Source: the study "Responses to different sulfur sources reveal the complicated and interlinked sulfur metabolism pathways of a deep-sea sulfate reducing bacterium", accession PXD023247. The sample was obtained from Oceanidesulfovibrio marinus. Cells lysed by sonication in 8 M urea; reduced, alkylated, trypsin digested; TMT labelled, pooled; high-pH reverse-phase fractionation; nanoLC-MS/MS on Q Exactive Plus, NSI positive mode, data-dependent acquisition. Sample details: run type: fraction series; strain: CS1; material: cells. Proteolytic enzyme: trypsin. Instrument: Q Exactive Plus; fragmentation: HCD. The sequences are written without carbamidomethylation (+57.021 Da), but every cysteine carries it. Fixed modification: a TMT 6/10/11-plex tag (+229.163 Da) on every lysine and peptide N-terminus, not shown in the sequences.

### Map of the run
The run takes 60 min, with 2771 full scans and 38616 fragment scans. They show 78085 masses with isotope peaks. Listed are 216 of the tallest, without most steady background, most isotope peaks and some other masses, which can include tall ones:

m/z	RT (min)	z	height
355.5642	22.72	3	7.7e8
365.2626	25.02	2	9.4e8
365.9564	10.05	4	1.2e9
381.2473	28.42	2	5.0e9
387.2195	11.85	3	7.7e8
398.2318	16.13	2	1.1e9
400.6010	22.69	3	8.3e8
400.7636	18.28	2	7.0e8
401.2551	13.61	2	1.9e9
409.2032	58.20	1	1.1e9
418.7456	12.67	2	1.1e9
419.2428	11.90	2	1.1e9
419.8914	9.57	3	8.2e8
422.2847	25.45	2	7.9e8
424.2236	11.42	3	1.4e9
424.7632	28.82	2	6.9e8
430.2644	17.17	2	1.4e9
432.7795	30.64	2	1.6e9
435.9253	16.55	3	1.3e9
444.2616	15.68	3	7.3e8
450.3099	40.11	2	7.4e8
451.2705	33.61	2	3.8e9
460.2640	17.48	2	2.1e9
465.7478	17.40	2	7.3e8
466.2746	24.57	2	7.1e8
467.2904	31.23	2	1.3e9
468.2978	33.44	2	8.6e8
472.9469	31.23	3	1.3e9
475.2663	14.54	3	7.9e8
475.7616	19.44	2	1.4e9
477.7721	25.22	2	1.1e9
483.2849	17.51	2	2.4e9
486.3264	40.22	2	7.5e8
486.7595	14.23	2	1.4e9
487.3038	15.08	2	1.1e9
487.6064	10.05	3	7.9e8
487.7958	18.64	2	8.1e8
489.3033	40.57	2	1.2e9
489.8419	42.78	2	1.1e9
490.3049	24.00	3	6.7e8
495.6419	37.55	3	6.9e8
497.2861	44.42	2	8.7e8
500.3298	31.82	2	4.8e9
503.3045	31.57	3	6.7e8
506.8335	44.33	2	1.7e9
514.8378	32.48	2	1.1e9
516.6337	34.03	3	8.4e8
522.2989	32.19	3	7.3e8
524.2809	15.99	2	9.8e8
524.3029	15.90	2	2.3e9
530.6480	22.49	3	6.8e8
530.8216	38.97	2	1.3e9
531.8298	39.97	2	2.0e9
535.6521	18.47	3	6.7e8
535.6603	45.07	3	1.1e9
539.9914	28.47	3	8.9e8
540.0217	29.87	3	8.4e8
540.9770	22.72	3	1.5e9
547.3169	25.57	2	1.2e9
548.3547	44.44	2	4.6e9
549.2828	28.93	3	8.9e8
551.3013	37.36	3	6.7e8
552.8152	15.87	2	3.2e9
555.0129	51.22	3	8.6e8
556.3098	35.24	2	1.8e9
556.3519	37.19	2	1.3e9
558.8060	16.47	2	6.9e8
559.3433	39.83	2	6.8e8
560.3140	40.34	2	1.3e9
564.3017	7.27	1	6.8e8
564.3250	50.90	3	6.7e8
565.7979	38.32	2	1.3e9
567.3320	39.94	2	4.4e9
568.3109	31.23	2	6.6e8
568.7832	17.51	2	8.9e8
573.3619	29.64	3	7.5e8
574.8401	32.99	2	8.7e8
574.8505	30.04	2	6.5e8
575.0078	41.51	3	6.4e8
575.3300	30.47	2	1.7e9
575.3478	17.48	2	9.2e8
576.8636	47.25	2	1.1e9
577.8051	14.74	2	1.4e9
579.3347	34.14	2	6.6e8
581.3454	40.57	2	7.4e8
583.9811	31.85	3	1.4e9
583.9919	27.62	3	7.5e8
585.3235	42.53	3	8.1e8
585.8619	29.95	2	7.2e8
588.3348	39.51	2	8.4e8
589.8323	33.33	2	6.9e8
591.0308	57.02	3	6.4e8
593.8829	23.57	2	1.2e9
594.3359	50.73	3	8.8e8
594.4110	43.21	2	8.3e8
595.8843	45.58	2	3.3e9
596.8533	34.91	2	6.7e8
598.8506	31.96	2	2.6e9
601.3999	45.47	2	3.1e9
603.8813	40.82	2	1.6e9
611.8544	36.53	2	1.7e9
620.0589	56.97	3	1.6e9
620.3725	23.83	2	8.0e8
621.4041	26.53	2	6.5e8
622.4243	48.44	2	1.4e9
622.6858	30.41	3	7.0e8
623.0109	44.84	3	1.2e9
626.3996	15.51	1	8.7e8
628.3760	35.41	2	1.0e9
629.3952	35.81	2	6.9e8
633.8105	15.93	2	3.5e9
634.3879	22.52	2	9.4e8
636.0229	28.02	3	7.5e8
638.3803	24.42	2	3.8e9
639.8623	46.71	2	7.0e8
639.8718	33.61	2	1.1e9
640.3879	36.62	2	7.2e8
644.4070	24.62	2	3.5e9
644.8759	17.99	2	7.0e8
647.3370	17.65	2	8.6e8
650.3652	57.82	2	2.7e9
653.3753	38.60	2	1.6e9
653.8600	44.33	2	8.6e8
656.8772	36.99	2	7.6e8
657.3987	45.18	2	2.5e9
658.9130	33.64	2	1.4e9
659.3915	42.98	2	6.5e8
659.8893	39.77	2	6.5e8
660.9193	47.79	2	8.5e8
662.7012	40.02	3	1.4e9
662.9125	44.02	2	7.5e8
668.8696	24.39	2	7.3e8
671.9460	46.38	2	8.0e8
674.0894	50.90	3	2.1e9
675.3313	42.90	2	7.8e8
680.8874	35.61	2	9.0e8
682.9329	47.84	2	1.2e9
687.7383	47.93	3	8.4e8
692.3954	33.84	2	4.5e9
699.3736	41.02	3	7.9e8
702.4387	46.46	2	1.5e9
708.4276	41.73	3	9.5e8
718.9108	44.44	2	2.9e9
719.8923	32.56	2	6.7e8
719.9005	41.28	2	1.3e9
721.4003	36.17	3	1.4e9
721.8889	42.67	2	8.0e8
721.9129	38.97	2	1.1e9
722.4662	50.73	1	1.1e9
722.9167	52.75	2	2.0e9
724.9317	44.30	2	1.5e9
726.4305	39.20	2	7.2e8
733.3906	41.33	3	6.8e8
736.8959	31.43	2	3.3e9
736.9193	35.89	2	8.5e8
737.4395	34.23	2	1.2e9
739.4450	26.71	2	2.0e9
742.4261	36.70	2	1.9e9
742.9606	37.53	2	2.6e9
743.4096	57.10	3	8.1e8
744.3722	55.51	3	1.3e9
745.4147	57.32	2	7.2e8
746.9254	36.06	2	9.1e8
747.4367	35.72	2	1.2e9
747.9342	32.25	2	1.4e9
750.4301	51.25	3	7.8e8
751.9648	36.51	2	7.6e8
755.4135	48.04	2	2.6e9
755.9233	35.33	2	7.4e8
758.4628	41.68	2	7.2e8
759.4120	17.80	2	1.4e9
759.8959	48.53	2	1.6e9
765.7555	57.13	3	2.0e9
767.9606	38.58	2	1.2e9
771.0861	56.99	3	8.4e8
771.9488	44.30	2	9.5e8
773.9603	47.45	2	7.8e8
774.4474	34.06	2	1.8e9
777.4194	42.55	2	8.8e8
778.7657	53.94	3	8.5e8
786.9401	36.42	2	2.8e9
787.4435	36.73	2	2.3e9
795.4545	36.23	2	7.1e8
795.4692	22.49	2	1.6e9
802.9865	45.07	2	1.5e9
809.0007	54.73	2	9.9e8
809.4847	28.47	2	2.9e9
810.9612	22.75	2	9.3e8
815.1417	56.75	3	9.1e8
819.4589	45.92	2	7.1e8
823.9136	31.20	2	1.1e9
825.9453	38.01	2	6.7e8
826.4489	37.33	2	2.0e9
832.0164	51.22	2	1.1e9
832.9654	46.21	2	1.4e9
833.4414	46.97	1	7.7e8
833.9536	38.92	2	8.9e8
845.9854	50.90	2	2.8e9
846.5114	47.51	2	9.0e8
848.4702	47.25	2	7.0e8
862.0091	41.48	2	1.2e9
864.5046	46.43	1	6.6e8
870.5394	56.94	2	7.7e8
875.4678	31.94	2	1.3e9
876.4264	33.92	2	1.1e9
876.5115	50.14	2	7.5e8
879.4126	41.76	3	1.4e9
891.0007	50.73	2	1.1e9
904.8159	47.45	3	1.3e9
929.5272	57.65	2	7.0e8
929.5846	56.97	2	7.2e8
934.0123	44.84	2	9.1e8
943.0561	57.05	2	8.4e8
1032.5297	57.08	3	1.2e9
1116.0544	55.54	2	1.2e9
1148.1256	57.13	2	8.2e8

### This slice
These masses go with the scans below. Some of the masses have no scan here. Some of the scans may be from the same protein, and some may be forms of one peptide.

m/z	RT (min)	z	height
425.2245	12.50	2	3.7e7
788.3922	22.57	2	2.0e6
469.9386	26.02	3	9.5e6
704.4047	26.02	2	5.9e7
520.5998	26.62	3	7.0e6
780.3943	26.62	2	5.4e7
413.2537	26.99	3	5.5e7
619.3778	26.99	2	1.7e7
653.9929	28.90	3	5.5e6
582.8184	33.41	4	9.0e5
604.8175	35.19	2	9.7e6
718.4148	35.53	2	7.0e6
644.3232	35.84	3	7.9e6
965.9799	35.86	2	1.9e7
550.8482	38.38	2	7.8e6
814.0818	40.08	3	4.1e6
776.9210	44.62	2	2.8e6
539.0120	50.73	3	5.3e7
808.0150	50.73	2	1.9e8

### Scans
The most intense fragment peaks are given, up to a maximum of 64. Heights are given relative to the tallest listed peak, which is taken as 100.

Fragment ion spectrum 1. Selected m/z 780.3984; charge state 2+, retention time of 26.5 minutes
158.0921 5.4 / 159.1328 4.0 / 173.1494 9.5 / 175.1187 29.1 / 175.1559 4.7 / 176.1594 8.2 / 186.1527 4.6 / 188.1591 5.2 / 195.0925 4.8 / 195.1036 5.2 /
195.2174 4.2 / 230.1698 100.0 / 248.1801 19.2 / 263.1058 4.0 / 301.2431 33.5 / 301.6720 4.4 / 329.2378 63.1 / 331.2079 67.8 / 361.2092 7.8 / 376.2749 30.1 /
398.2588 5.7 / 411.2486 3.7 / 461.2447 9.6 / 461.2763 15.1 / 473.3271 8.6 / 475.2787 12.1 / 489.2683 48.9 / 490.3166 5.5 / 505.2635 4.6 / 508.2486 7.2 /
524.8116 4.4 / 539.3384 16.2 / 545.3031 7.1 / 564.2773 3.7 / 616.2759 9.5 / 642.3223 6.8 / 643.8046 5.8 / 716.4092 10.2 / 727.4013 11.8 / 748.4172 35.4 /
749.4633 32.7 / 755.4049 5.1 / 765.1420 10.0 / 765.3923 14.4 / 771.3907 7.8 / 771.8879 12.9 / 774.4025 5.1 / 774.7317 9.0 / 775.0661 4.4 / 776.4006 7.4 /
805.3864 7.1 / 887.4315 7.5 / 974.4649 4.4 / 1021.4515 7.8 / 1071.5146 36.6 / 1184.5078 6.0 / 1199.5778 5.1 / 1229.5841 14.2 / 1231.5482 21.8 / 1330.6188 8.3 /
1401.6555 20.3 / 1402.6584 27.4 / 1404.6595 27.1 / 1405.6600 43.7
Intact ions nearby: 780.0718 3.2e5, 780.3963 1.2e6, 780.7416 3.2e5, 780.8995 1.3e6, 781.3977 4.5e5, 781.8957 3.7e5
Peak identities:
m/z 376.2749: y1 +K
m/z 539.3384: y2 +Y
m/z 727.4013: y4 +GM
m/z 887.4315: y5 +C
m/z 974.4649: y6 +S
m/z 1071.5146: y7 +P
m/z 1231.5482: y8 +C
m/z 616.2759: y8^2+
m/z 329.2378: b1 +V
m/z 489.2683: b2 +C
m/z 1021.4515: b7
m/z 1184.5078: b8 +Y
m/z 301.2431: a1
m/z 461.2763: a2
m/z 771.3907: prec-H2O^2+
m/z 230.1698: tag ion
m/z 771.8879: prec-H2O^2+ isotope
Candidate: VCPSCGMYK, very likely

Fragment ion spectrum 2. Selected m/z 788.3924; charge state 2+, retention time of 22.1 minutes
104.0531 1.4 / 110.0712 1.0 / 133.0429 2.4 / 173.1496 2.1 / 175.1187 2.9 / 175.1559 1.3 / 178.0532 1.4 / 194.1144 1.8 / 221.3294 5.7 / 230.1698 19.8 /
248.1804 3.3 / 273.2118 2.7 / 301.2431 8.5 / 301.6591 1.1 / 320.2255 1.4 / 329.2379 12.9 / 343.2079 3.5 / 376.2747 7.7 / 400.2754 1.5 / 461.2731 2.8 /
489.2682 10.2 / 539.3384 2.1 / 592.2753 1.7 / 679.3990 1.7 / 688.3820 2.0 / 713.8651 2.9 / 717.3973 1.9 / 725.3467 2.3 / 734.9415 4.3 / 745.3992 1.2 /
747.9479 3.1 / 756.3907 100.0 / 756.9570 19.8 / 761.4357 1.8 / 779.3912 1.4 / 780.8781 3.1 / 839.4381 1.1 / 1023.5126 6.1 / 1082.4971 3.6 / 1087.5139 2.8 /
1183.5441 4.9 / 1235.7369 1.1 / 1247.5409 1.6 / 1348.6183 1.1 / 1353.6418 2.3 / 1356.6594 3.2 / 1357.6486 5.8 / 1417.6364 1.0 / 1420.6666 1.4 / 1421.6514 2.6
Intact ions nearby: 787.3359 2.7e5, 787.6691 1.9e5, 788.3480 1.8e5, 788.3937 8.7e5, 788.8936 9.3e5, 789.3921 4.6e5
Compared with scan 1, the neutral mass is about 15.99 Da heavier. The peaks in common include scan 1's b1, b2, y1 and y2. Moved by the same mass: scan 1's y7 to 1087.5139, y8 to 1247.5409.
Peak identities:
m/z 376.2747: y1 +K
m/z 539.3384: y2 +Y
m/z 1087.5139: y7
m/z 1247.5409: y8 +C
m/z 329.2379: b1 +V
m/z 489.2682: b2 +C
m/z 679.3990: y4-CH4SO
m/z 1023.5126: y7-CH4SO
m/z 1183.5441: y8-CH4SO
m/z 301.2431: a1
m/z 461.2731: a2
m/z 756.3907: prec-CH4SO^2+
m/z 779.3912: prec-H2O^2+
m/z 104.0531: M immonium
m/z 133.0429: C(cam) immonium
m/z 230.1698: tag ion
Candidate: VCPSCGM[+15.9949]YK, near certain

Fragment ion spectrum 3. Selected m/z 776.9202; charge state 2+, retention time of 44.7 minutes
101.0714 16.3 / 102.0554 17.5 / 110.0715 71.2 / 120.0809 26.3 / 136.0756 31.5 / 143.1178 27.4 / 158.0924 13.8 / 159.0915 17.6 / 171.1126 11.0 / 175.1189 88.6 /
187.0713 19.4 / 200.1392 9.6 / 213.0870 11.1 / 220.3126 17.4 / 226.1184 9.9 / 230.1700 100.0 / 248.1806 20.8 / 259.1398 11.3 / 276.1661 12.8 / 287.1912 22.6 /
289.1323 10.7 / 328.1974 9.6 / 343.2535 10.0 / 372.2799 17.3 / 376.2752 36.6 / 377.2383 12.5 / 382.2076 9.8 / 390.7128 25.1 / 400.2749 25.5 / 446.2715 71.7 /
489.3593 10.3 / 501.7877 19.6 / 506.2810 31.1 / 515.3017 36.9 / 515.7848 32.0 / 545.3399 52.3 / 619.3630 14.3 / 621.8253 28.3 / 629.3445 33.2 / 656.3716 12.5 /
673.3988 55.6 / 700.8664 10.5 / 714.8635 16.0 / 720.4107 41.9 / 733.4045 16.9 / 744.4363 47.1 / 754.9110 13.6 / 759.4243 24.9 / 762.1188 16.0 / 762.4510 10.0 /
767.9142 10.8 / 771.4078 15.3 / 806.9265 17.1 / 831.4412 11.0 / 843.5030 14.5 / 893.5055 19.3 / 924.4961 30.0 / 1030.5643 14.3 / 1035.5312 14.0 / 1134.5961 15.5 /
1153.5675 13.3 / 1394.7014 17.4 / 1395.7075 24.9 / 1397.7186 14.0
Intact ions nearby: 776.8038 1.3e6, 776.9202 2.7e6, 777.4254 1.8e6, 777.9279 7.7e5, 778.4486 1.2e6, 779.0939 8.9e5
Peak identities:
m/z 175.1189: y1 +R
m/z 924.4961: y8
m/z 1153.5675: y11 +GGD
m/z 287.1912: b1 +G
m/z 400.2749: b2 +I
m/z 629.3445: b5 +GGD
m/z 831.4412: b7 +TT
m/z 1035.5312: b9 +FG
m/z 1134.5961: b10 +V
m/z 158.0924: y1-NH3
m/z 289.1323: y2-NH3
m/z 372.2799: a2
m/z 767.9142: prec-H2O^2+
m/z 120.0809: F immonium
m/z 230.1700: tag ion
Candidate: GIGGDTTFGVLMR, near certain

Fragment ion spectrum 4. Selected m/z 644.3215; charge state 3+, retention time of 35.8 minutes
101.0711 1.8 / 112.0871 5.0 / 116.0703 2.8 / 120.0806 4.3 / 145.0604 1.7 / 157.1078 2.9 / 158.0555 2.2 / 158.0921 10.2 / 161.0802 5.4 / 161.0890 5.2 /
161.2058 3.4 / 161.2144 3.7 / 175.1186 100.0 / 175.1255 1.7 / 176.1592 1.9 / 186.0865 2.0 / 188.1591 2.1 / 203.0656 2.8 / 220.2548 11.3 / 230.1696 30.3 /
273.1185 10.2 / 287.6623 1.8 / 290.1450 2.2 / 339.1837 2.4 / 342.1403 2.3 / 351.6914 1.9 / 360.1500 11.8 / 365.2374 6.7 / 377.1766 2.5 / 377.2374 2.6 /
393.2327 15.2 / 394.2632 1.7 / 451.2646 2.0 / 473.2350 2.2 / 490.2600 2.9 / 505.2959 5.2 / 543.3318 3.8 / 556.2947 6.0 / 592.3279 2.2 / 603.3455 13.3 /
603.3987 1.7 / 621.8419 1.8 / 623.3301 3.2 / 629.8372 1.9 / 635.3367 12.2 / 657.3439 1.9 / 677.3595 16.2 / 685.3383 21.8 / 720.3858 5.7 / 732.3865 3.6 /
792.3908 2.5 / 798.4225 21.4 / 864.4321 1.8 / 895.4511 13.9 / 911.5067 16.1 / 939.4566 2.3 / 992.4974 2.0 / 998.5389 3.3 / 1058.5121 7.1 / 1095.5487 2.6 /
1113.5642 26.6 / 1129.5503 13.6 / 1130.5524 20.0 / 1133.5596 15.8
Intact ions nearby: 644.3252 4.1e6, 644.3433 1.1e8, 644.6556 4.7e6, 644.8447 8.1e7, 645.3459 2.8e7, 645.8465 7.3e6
Peak identities:
m/z 175.1186: y1 +R
m/z 451.2646: y3 +LY
m/z 677.3595: y5 +PE
m/z 339.1837: y5^2+
m/z 792.3908: y6 +D
m/z 939.4566: y7 +F
m/z 377.2374: b1 +F
m/z 505.2959: b2 +Q
m/z 592.3279: b3 +S
m/z 720.3858: b4 +Q
m/z 864.4321: b6 +SG
m/z 992.4974: b7 +Q
m/z 157.1078: y1-H2O
m/z 158.0921: y1-NH3
m/z 161.0802: y2-NH3^2+
m/z 273.1185: internal-QSG
m/z 360.1500: internal-SQSG
m/z 101.0711: Q immonium
m/z 112.0871: R-NH3 immonium
m/z 120.0806: F immonium
m/z 230.1696: tag ion
Candidate: FQSQSGQFDPELYR, near certain

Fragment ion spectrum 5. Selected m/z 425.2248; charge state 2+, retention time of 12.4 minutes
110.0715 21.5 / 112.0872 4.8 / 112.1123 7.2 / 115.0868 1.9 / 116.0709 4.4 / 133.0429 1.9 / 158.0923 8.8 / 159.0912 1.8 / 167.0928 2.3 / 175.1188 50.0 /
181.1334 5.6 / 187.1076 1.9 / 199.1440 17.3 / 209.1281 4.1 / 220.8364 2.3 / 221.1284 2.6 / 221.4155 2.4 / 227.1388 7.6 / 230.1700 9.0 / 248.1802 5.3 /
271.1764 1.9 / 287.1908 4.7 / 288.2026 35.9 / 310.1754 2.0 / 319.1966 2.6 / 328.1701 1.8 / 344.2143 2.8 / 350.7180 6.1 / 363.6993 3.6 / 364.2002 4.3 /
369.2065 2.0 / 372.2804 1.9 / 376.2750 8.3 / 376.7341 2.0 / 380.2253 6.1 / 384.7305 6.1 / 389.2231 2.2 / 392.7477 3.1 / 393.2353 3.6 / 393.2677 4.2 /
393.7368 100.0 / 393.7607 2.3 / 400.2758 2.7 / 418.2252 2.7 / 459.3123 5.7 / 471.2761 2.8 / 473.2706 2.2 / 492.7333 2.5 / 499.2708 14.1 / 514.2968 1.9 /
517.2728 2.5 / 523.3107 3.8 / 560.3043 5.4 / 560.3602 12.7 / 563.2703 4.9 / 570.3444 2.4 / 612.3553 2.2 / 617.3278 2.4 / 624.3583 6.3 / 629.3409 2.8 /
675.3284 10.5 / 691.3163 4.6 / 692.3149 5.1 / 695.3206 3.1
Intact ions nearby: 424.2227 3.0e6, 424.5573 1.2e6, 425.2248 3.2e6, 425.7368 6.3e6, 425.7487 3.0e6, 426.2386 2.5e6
Peak identities: none
Candidate: no confident match

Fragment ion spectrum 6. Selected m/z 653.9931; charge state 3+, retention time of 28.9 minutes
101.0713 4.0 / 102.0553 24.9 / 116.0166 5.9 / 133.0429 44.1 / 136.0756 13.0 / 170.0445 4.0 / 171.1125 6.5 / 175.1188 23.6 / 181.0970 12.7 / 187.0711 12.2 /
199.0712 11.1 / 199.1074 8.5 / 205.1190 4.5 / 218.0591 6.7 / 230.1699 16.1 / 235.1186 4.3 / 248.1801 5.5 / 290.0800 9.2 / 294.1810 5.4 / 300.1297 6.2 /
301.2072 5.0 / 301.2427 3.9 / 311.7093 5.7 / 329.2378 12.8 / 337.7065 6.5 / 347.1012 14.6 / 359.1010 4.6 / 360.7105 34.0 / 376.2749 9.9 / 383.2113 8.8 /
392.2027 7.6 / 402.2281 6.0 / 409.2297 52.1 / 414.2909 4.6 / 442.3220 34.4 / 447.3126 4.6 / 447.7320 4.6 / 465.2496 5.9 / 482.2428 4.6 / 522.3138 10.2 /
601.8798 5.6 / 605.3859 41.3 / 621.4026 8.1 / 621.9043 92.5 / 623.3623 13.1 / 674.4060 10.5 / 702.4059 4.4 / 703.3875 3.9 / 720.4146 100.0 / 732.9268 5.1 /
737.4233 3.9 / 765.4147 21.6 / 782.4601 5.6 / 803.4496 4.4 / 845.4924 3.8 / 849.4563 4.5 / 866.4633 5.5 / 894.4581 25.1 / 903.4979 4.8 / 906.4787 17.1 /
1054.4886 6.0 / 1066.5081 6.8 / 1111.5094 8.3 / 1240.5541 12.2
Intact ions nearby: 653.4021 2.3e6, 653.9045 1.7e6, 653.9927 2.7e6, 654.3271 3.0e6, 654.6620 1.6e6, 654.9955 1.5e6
Peak identities:
m/z 175.1188: y1 +R
m/z 409.2297: y3 +PH
m/z 205.1190: y3^2+
m/z 522.3138: y4 +L
m/z 623.3623: y5 +T
m/z 720.4146: y6 +P
m/z 360.7105: y6^2+
m/z 849.4563: y7 +E
m/z 906.4787: y8 +G
m/z 1066.5081: y9 +C
m/z 329.2378: b1 +V
m/z 442.3220: b2 +I
m/z 605.3859: b3 +Y
m/z 765.4147: b4 +C
m/z 894.4581: b5 +E
m/z 1054.4886: b6 +C
m/z 1111.5094: b7 +G
m/z 1240.5541: b8 +E
m/z 392.2027: y3-NH3
m/z 702.4059: y6-H2O
m/z 703.3875: y6-NH3
m/z 301.2427: a1
m/z 737.4233: a4
m/z 866.4633: a5
m/z 171.1125: internal-PT-CO
m/z 181.0970: internal-PT-H2O
m/z 187.0711: internal-GE
m/z 199.1074: internal-PT
m/z 218.0591: internal-CG
m/z 235.1186: internal-PH
m/z 290.0800: internal-CE
m/z 347.1012: internal-ECG
m/z 102.0553: E immonium
m/z 133.0429: C(cam) immonium
m/z 136.0756: Y immonium
m/z 230.1699: tag ion
Candidate: VIYCECGEPTLPHR, near certain

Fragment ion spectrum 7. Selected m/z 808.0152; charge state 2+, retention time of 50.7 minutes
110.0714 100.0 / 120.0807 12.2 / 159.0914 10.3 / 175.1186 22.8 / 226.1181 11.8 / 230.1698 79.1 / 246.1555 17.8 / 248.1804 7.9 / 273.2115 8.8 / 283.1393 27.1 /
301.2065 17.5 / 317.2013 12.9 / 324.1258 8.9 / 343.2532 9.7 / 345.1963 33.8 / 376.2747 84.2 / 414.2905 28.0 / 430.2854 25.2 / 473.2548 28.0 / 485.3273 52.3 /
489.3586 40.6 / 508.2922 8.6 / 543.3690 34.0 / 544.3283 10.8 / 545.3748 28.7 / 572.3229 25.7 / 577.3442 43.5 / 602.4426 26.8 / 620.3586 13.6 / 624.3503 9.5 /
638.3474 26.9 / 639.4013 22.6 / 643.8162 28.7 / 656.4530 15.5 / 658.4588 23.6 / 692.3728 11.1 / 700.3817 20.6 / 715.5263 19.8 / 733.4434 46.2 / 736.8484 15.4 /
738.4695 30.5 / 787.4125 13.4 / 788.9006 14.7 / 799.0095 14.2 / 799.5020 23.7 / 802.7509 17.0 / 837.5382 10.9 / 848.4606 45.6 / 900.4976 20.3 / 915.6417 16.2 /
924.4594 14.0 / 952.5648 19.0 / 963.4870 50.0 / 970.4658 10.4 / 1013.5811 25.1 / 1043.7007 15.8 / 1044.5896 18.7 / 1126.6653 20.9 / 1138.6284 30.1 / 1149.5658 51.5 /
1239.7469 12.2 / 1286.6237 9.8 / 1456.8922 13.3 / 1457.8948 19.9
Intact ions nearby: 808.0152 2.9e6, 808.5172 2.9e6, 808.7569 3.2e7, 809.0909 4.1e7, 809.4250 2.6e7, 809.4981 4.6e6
Peak identities:
m/z 376.2747: y1 +K
m/z 489.3586: y2 +L
m/z 602.4426: y3 +L
m/z 715.5263: y4 +L
m/z 915.6417: y6 +SL
m/z 1043.7007: y7 +Q
m/z 345.1963: b1 +D
m/z 473.2548: b2 +Q
m/z 572.3229: b3 +V
m/z 700.3817: b4 +Q
m/z 787.4125: b5 +S
m/z 900.4976: b6 +L
m/z 1013.5811: b7 +L
m/z 1126.6653: b8 +L
m/z 1239.7469: b9 +L
m/z 317.2013: a1
m/z 544.3283: a3
m/z 799.0095: prec-H2O^2+
m/z 799.5020: prec-NH3^2+
m/z 230.1698: tag ion
Candidate: DQVQSLLLLK, near certain

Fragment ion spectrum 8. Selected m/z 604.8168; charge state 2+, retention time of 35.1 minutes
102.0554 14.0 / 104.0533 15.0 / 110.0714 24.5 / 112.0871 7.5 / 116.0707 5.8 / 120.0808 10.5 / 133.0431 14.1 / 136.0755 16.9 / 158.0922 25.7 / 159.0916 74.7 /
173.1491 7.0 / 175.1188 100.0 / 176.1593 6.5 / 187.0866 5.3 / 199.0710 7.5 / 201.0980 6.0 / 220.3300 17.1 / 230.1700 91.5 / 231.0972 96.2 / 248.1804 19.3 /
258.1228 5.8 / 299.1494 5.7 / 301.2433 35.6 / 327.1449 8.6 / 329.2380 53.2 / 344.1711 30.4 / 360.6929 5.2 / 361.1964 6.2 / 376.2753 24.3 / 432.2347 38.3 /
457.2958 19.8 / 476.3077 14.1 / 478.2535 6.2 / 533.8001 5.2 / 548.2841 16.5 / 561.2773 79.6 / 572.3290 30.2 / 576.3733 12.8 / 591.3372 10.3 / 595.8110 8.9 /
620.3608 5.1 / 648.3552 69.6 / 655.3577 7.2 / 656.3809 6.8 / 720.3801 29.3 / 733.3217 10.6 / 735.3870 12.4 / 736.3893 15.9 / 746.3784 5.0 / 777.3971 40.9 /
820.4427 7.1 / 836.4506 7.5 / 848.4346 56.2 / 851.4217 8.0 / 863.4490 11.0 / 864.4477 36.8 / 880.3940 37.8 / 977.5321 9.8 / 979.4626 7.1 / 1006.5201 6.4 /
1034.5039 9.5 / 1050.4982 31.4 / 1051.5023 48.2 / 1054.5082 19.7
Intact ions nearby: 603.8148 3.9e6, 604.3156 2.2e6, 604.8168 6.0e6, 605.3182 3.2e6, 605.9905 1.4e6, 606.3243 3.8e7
Peak identities:
m/z 175.1188: y1 +R
m/z 361.1964: y2 +W
m/z 432.2347: y3 +A
m/z 561.2773: y4 +E
m/z 733.3217: y6 +GD
m/z 880.3940: y7 +F
m/z 329.2380: b1 +V
m/z 476.3077: b2 +F
m/z 648.3552: b4 +GD
m/z 777.3971: b5 +E
m/z 848.4346: b6 +A
m/z 1034.5039: b7 +W
m/z 158.0922: y1-NH3
m/z 344.1711: y2-NH3
m/z 301.2433: a1
m/z 620.3608: a4
m/z 820.4427: a6
m/z 1006.5201: a7
m/z 595.8110: prec-H2O^2+
m/z 258.1228: internal-AW
m/z 102.0554: E immonium
m/z 112.0871: R-NH3 immonium
m/z 120.0808: F immonium
m/z 159.0916: W immonium
m/z 230.1700: tag ion
Candidate: VFGDEAWR, near certain

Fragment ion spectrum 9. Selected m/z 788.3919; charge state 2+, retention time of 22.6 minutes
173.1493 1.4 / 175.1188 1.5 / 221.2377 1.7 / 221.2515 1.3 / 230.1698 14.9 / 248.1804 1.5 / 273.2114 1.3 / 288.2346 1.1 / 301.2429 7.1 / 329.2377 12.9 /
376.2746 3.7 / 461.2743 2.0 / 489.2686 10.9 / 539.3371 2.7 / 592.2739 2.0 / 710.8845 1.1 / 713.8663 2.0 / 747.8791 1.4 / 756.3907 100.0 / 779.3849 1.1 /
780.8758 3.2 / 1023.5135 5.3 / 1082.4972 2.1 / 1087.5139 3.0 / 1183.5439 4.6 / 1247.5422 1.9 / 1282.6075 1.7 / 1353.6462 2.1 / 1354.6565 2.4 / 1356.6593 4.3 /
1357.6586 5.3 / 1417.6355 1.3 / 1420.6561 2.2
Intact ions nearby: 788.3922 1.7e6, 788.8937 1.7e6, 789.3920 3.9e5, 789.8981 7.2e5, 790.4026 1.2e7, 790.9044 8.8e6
The same precursor as scan 2. Recurring here: scan 2's b1, b2, y1, y2, y7 and y8.
Peak identities:
m/z 376.2746: y1 +K
m/z 539.3371: y2 +Y
m/z 1087.5139: y7
m/z 1247.5422: y8 +C
m/z 329.2377: b1 +V
m/z 489.2686: b2 +C
m/z 1023.5135: y7-CH4SO
m/z 1183.5439: y8-CH4SO
m/z 301.2429: a1
m/z 461.2743: a2
m/z 756.3907: prec-CH4SO^2+
m/z 779.3849: prec-H2O^2+
m/z 230.1698: tag ion
Candidate: VCPSCGM[+15.9949]YK, near certain

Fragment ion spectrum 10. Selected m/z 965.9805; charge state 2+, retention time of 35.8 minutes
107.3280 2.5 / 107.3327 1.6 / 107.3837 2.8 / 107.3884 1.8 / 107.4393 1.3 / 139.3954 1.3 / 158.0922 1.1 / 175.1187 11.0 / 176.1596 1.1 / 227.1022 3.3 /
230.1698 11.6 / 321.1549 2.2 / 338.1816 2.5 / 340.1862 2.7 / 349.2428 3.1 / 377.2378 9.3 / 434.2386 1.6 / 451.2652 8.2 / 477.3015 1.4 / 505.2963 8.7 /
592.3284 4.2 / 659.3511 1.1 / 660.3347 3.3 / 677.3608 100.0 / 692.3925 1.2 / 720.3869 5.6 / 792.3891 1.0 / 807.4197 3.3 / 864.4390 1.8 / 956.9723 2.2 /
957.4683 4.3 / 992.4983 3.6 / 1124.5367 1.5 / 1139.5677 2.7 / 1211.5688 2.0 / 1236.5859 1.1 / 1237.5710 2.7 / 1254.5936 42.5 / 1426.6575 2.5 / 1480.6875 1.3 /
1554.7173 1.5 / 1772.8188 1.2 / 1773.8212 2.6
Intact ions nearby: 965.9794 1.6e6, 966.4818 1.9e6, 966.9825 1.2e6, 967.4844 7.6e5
The same neutral mass as scan 4, at another charge and at about the same time. Shared peaks include scan 4's b3, b4, b6, b7, y1, y3, y5 and y6.
Peak identities:
m/z 175.1187: y1 +R
m/z 338.1816: y2 +Y
m/z 451.2652: y3 +L
m/z 677.3608: y5 +PE
m/z 792.3891: y6 +D
m/z 1124.5367: y9 +GQF
m/z 1211.5688: y10 +S
m/z 1426.6575: y12 +SQ
m/z 1554.7173: y13 +Q
m/z 377.2378: b1 +F
m/z 505.2963: b2 +Q
m/z 592.3284: b3 +S
m/z 720.3869: b4 +Q
m/z 807.4197: b5 +S
m/z 864.4390: b6 +G
m/z 992.4983: b7 +Q
m/z 1139.5677: b8 +F
m/z 1254.5936: b9 +D
m/z 1480.6875: b11 +PE
m/z 158.0922: y1-NH3
m/z 321.1549: y2-NH3
m/z 434.2386: y3-NH3
m/z 659.3511: y5-H2O
m/z 660.3347: y5-NH3
m/z 1236.5859: b9-H2O
m/z 1237.5710: b9-NH3
m/z 349.2428: a1
m/z 477.3015: a2
m/z 692.3925: a4
m/z 956.9723: prec-H2O^2+
m/z 957.4683: prec-NH3^2+
m/z 227.1022: internal-PE
m/z 340.1862: internal-PEL
m/z 230.1698: tag ion
Candidate: FQSQSGQFDPELYR, near certain

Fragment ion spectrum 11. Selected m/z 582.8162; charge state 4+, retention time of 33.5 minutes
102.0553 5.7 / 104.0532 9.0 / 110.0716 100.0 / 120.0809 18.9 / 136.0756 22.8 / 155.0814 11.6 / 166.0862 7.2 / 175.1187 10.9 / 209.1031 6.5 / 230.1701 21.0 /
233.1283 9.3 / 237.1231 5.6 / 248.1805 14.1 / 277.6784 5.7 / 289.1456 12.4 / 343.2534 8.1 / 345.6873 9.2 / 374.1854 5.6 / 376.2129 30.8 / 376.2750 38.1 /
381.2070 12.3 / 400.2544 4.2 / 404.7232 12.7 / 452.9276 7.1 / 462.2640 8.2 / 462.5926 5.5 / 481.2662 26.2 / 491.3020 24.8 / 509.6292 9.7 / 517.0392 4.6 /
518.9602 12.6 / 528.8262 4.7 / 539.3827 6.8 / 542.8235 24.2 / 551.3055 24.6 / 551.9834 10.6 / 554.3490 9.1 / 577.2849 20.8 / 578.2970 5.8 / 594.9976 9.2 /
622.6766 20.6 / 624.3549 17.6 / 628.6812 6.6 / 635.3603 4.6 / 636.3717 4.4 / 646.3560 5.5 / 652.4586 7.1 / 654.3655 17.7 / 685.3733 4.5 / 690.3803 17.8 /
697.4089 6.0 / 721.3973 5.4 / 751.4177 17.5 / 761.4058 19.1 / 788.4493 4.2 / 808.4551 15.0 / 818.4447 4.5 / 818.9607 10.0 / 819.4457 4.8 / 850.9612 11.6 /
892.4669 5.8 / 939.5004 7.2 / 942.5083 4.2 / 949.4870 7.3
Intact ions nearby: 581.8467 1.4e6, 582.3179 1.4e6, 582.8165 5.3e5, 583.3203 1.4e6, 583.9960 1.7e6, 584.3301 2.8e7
Peak identities: none
Candidate: no confident match

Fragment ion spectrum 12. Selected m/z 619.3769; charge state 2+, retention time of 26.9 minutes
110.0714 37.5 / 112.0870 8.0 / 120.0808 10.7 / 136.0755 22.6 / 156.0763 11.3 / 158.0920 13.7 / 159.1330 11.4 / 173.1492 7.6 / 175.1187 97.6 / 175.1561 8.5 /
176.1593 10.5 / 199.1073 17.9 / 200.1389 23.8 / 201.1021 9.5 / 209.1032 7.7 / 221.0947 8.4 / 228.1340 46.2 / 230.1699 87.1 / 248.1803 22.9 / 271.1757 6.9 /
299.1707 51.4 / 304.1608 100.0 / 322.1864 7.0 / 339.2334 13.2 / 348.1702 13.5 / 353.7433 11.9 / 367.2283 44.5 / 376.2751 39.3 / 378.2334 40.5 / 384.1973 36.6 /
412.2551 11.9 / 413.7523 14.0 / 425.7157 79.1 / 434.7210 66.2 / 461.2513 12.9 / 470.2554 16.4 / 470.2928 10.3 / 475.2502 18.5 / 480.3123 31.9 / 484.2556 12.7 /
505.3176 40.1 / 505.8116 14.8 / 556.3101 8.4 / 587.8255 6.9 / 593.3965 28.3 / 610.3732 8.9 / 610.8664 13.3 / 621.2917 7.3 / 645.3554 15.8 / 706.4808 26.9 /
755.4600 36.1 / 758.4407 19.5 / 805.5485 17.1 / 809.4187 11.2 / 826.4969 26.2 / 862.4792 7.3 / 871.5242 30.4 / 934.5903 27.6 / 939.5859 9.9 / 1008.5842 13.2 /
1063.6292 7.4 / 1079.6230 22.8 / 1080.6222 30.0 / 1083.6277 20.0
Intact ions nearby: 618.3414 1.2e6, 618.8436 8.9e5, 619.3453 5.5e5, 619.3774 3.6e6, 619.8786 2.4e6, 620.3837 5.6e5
Peak identities:
m/z 175.1187: y1 +R
m/z 304.1608: y2 +E
m/z 645.3554: y5 +LVE
m/z 758.4407: y6 +I
m/z 871.5242: y7 +L
m/z 367.2283: b1 +H
m/z 480.3123: b2 +L
m/z 593.3965: b3 +I
m/z 706.4808: b4 +L
m/z 353.7433: b4^2+
m/z 805.5485: b5 +V
m/z 934.5903: b6 +E
m/z 1063.6292: b7 +E
m/z 158.0920: y1-NH3
m/z 339.2334: a1
m/z 610.3732: prec-H2O^2+
m/z 610.8664: prec-NH3^2+
m/z 110.0714: H immonium
m/z 112.0870: R-NH3 immonium
m/z 230.1699: tag ion
Candidate: HLILVEER, near certain

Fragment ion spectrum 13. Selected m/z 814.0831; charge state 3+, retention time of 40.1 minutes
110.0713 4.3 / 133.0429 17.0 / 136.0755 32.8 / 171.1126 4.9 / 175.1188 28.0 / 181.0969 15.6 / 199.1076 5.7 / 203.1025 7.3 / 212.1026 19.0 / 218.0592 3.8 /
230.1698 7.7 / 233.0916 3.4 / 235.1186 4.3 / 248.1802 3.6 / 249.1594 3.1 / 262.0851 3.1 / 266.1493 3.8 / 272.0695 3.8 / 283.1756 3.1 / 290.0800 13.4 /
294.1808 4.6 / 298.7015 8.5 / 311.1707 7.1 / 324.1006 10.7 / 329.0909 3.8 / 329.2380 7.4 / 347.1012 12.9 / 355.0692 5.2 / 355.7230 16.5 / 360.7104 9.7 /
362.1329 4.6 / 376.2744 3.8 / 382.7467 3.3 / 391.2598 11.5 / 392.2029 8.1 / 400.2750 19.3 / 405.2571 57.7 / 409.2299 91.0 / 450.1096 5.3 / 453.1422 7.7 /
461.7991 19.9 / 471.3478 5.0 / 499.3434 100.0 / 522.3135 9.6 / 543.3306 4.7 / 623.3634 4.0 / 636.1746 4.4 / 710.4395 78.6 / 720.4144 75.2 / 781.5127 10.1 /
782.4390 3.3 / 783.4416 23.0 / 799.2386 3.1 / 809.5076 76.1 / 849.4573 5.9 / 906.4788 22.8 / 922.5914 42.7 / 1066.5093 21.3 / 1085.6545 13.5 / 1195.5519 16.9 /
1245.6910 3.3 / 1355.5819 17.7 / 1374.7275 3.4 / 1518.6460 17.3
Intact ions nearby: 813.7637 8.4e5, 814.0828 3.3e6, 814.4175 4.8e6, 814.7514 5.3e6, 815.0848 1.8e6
Against scan 6, this peptide measures about 480.27 Da heavier. Recurring here: that scan's y3, y4, y5, y6, y6^2+, y7, y8 and y9. Moved by the same mass: scan 6's b2 to 922.5914 (b7 here), b3 to 1085.6545 (b8 here), b4 to 1245.6910 (b9 here), b5 to 1374.7275 (b10 here).
Peak identities:
m/z 175.1188: y1 +R
m/z 409.2299: y3 +PH
m/z 522.3135: y4 +L
m/z 623.3634: y5 +T
m/z 720.4144: y6 +P
m/z 360.7104: y6^2+
m/z 849.4573: y7 +E
m/z 906.4788: y8 +G
m/z 1066.5093: y9 +C
m/z 1195.5519: y10 +E
m/z 1355.5819: y11 +C
m/z 1518.6460: y12 +Y
m/z 329.2380: b1 +V
m/z 400.2750: b2 +A
m/z 499.3434: b3 +V
m/z 710.4395: b5 +PN
m/z 809.5076: b6 +V
m/z 922.5914: b7 +I
m/z 1085.6545: b8 +Y
m/z 1245.6910: b9 +C
m/z 1374.7275: b10 +E
m/z 392.2029: y3-NH3
m/z 471.3478: a3
m/z 781.5127: a6
m/z 171.1126: internal-AV
m/z 181.0969: internal-PT-H2O
m/z 199.1076: internal-PT
m/z 212.1026: internal-PN
m/z 218.0592: internal-CG
m/z 235.1186: internal-PH
m/z 262.0851: internal-CE-CO
m/z 272.0695: internal-CE-H2O
m/z 290.0800: internal-CE
m/z 311.1707: internal-VPN
m/z 324.1006: internal-YC
m/z 329.0909: internal-ECG-H2O
m/z 347.1012: internal-ECG
m/z 450.1096: internal-CEC
m/z 453.1422: internal-YCE
m/z 110.0713: H immonium
m/z 133.0429: C(cam) immonium
m/z 136.0755: Y immonium
m/z 230.1698: tag ion
Candidate: VAVPNVIYCECGEPTLPHR, near certain

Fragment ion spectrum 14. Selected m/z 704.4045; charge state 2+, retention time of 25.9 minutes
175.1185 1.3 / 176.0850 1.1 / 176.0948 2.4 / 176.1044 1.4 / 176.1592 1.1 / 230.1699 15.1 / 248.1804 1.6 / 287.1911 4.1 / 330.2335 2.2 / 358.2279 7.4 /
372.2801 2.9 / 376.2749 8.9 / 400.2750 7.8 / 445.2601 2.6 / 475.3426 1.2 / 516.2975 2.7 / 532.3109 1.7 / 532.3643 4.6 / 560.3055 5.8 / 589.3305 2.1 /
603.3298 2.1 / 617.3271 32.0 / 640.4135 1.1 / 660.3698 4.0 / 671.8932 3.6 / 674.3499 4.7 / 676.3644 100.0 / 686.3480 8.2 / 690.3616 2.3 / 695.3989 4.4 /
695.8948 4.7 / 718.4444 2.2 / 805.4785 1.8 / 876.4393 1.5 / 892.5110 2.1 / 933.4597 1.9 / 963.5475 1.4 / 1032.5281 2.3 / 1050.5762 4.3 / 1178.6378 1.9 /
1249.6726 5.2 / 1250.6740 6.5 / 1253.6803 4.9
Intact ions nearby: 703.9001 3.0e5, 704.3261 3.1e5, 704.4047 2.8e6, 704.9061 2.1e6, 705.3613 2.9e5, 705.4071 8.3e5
Peak identities:
m/z 376.2749: y1 +K
m/z 475.3426: y2 +V
m/z 532.3643: y3 +G
m/z 718.4444: y4 +W
m/z 805.4785: y5 +S
m/z 892.5110: y6 +S
m/z 963.5475: y7 +A
m/z 1050.5762: y8 +S
m/z 358.2279: b1 +Q
m/z 445.2601: b2 +S
m/z 516.2975: b3 +A
m/z 603.3298: b4 +S
m/z 690.3616: b5 +S
m/z 876.4393: b6 +W
m/z 933.4597: b7 +G
m/z 1032.5281: b8 +V
m/z 330.2335: a1
m/z 695.3989: prec-H2O^2+
m/z 695.8948: prec-NH3^2+
m/z 230.1699: tag ion
Candidate: QSASSWGVK, near certain

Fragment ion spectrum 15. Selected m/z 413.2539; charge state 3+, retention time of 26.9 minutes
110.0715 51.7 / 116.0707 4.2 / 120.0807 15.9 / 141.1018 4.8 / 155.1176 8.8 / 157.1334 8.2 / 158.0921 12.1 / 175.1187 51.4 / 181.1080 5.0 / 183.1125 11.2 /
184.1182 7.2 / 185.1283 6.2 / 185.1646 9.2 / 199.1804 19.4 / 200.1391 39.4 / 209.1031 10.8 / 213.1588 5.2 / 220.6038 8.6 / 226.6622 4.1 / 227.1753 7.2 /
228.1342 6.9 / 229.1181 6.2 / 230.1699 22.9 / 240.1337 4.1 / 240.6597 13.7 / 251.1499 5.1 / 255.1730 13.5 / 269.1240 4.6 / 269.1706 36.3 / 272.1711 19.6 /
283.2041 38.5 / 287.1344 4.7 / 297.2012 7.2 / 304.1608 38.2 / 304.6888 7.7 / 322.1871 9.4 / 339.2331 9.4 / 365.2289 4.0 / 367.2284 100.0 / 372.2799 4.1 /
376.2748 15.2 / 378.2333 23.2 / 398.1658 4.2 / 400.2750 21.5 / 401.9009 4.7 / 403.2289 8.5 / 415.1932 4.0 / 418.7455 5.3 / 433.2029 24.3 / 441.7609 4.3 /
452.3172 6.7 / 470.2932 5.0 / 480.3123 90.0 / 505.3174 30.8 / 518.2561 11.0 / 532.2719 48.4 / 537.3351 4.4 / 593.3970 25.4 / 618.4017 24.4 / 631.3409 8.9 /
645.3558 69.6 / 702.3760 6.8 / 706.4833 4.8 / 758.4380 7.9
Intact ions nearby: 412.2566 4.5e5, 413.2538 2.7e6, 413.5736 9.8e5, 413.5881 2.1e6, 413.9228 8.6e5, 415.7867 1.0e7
The same neutral mass as scan 12, in a different charge state and at about the same time. The peaks in common include that scan's b1, b2, b3, b4, y1, y2, y5 and y6.
Peak identities:
m/z 175.1187: y1 +R
m/z 304.1608: y2 +E
m/z 433.2029: y3 +E
m/z 532.2719: y4 +V
m/z 645.3558: y5 +L
m/z 758.4380: y6 +I
m/z 367.2284: b1 +H
m/z 184.1182: b1^2+
m/z 480.3123: b2 +L
m/z 240.6597: b2^2+
m/z 593.3970: b3 +I
m/z 297.2012: b3^2+
m/z 706.4833: b4 +L
m/z 158.0921: y1-NH3
m/z 287.1344: y2-NH3
m/z 415.1932: y3-H2O
m/z 339.2331: a1
m/z 452.3172: a2
m/z 185.1646: internal-LV-CO
m/z 199.1804: internal-LI-CO
m/z 213.1588: internal-LV
m/z 227.1753: internal-LI
m/z 229.1181: internal-VE
m/z 110.0715: H immonium
m/z 230.1699: tag ion
Candidate: HLILVEER, near certain

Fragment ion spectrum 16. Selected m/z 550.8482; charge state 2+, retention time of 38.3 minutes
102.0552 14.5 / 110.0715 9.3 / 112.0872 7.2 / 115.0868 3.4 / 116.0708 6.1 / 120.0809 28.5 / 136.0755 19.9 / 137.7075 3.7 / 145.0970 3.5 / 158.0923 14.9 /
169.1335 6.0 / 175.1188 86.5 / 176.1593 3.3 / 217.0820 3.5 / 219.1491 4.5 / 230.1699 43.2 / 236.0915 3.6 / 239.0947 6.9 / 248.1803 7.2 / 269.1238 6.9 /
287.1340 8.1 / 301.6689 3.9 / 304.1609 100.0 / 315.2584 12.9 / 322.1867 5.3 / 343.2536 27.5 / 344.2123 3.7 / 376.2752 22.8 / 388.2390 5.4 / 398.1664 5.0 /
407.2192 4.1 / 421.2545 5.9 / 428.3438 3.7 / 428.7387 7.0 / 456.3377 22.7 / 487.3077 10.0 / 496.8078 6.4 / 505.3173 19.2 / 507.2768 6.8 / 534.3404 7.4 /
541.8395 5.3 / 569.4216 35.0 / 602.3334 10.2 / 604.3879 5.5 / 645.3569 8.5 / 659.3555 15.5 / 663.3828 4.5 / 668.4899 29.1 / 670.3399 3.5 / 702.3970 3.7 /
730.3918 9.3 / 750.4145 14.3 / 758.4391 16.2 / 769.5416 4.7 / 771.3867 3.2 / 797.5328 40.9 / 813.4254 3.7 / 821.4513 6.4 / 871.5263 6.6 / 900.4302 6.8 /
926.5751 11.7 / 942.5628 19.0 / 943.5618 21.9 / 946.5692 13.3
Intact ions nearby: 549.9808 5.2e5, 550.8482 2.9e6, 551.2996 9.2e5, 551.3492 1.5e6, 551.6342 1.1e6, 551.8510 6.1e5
Relative to scan 12, this peptide measures about 137.06 Da lighter. Shared peaks include that scan's y1, y2, y5 and y6. Moved by the same mass: that scan's b2 to 343.2536 (b1 here), b3 to 456.3377 (b2 here), b4 to 569.4216 (b3 here), b5 to 668.4899 (b4 here), b6 to 797.5328 (b5 here).
Peak identities:
m/z 175.1188: y1 +R
m/z 304.1609: y2 +E
m/z 645.3569: y5 +LVE
m/z 758.4391: y6 +I
m/z 343.2536: b1 +L
m/z 456.3377: b2 +I
m/z 569.4216: b3 +L
m/z 668.4899: b4 +V
m/z 797.5328: b5 +E
m/z 926.5751: b6 +E
m/z 158.0923: y1-NH3
m/z 287.1340: y2-NH3
m/z 315.2584: a1
m/z 428.3438: a2
m/z 769.5416: a5
m/z 541.8395: prec-H2O^2+
m/z 102.0552: E immonium
m/z 112.0872: R-NH3 immonium
m/z 230.1699: tag ion
Candidate: LILVEER, near certain

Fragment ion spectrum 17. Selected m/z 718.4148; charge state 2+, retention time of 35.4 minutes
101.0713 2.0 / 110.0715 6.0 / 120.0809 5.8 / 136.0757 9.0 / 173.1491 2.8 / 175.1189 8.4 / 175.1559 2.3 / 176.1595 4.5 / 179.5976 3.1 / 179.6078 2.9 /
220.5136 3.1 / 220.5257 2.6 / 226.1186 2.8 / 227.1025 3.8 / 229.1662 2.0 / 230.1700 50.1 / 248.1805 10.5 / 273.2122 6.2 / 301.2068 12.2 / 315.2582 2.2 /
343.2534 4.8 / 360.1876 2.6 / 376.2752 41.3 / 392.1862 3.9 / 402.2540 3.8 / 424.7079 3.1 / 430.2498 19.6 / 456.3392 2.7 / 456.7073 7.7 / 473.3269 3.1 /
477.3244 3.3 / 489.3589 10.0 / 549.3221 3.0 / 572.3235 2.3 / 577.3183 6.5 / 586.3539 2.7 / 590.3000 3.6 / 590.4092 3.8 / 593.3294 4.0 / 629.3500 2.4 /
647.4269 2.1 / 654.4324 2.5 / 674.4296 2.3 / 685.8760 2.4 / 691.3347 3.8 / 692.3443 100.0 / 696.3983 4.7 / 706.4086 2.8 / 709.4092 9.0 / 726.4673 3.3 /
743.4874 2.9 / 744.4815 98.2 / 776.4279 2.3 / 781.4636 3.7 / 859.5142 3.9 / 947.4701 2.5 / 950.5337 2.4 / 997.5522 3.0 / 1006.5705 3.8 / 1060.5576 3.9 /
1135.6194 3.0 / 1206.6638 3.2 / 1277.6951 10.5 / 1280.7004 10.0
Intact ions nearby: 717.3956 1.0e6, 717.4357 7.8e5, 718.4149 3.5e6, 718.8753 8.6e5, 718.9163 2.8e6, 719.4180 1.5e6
Peak identities:
m/z 376.2752: y1 +K
m/z 489.3589: y2 +L
m/z 590.4092: y3 +T
m/z 647.4269: y4 +G
m/z 744.4815: y5 +P
m/z 859.5142: y6 +D
m/z 1006.5705: y7 +F
m/z 1135.6194: y8 +E
m/z 301.2068: b1 +A
m/z 430.2498: b2 +E
m/z 577.3183: b3 +F
m/z 692.3443: b4 +D
m/z 947.4701: b7 +PGT
m/z 1060.5576: b8 +L
m/z 726.4673: y5-H2O
m/z 273.2122: a1
m/z 402.2540: a2
m/z 549.3221: a3
m/z 709.4092: prec-H2O^2+
m/z 120.0809: F immonium
m/z 230.1700: tag ion
Candidate: AEFDPGTLK, near certain

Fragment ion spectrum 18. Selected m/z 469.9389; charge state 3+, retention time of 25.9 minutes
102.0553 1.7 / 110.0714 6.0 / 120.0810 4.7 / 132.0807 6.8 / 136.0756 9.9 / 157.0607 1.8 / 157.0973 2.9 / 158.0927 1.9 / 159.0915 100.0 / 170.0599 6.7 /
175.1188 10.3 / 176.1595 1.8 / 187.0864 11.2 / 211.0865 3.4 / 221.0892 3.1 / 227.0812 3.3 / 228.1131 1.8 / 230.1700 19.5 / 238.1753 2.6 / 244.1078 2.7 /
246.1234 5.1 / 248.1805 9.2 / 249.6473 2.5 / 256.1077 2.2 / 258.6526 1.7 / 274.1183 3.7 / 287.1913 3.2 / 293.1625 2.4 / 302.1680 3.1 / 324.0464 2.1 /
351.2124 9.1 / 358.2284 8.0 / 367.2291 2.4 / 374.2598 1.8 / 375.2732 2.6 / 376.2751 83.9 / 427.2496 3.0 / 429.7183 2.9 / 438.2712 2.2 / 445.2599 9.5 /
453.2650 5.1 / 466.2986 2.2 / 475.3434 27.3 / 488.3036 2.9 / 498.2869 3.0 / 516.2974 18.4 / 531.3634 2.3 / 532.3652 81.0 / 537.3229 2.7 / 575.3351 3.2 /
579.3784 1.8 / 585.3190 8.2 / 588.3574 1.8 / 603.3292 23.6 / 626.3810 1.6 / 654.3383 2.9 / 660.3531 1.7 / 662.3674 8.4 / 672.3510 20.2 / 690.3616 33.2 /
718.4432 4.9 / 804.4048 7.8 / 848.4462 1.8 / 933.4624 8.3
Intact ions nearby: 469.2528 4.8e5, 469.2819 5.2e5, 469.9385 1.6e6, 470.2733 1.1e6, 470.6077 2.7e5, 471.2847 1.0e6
The same neutral mass as scan 14, in a different charge state and at about the same time. Shared peaks include scan 14's b3, b4, b5, b7, y1, y2, y3 and y4.
Peak identities:
m/z 376.2751: y1 +K
m/z 475.3434: y2 +V
m/z 238.1753: y2^2+
m/z 532.3652: y3 +G
m/z 718.4432: y4 +W
m/z 358.2284: b1 +Q
m/z 445.2599: b2 +S
m/z 516.2974: b3 +A
m/z 603.3292: b4 +S
m/z 690.3616: b5 +S
m/z 933.4624: b7 +WG
m/z 351.2124: y4-NH3^2+
m/z 427.2496: b2-H2O
m/z 498.2869: b3-H2O
m/z 585.3190: b4-H2O
m/z 672.3510: b5-H2O
m/z 488.3036: a3
m/z 575.3351: a4
m/z 662.3674: a5
m/z 157.0973: internal-GV
m/z 244.1078: internal-WG
m/z 246.1234: internal-SW-CO
m/z 256.1077: internal-SW-H2O
m/z 274.1183: internal-SW
m/z 159.0915: W immonium
m/z 230.1700: tag ion
Candidate: QSASSWGVK, near certain

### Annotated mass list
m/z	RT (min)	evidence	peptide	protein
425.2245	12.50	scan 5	unassigned	-
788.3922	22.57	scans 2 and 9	VCPSCGM[+15.9949]YK	rpmF
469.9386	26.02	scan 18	QSASSWGVK	Periplasmic chaperone PpiD (A0A6P1ZM27)
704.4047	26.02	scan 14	QSASSWGVK	Periplasmic chaperone PpiD (A0A6P1ZM27)
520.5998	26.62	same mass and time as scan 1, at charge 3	VCPSCGMYK	rpmF
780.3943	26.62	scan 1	VCPSCGMYK	rpmF
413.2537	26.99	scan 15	HLILVEER	Periplasmic chaperone PpiD (A0A6P1ZM27)
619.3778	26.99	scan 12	HLILVEER	Periplasmic chaperone PpiD (A0A6P1ZM27)
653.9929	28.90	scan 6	VIYCECGEPTLPHR	rpmF
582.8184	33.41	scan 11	unassigned	-
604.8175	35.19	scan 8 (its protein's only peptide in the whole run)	VFGDEAWR	Glycosyl transferase family 1 (A0ABX6NM32) (rests on one peptide)
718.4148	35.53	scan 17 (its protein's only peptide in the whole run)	AEFDPGTLK	CDP-glycerol--poly(Glycerophosphate) glycerophosphotransferase (A0ABX6NAN5) (rests on one peptide)
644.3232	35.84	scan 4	FQSQSGQFDPELYR	Periplasmic chaperone PpiD (A0A6P1ZM27)
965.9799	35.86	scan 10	FQSQSGQFDPELYR	Periplasmic chaperone PpiD (A0A6P1ZM27)
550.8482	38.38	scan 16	LILVEER	Periplasmic chaperone PpiD (A0A6P1ZM27)
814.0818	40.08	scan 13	VAVPNVIYCECGEPTLPHR	rpmF
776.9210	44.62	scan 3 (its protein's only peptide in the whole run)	GIGGDTTFGVLMR	SGNH hydrolase-type esterase domain-containing protein (A0A6P1ZJU9) (rests on one peptide)
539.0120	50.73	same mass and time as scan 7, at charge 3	DQVQSLLLLK	Periplasmic chaperone PpiD (A0A6P1ZM27)
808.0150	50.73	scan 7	DQVQSLLLLK	Periplasmic chaperone PpiD (A0A6P1ZM27)

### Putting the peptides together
- Scans 1, 2, 6, 9 and 13: 3 peptides of Large ribosomal subunit protein bL32 (rpmF, A0A6P1ZDM5). These scans cover residues 22-49 of its 59 residues.
- Scans 4, 7, 10, 12, 14, 15, 16 and 18: 5 peptides of Periplasmic chaperone PpiD (DQK91_00200, A0A6P1ZM27). These scans cover residues 7-15, 122-135, 360-367 and 433-442 of its 630 residues.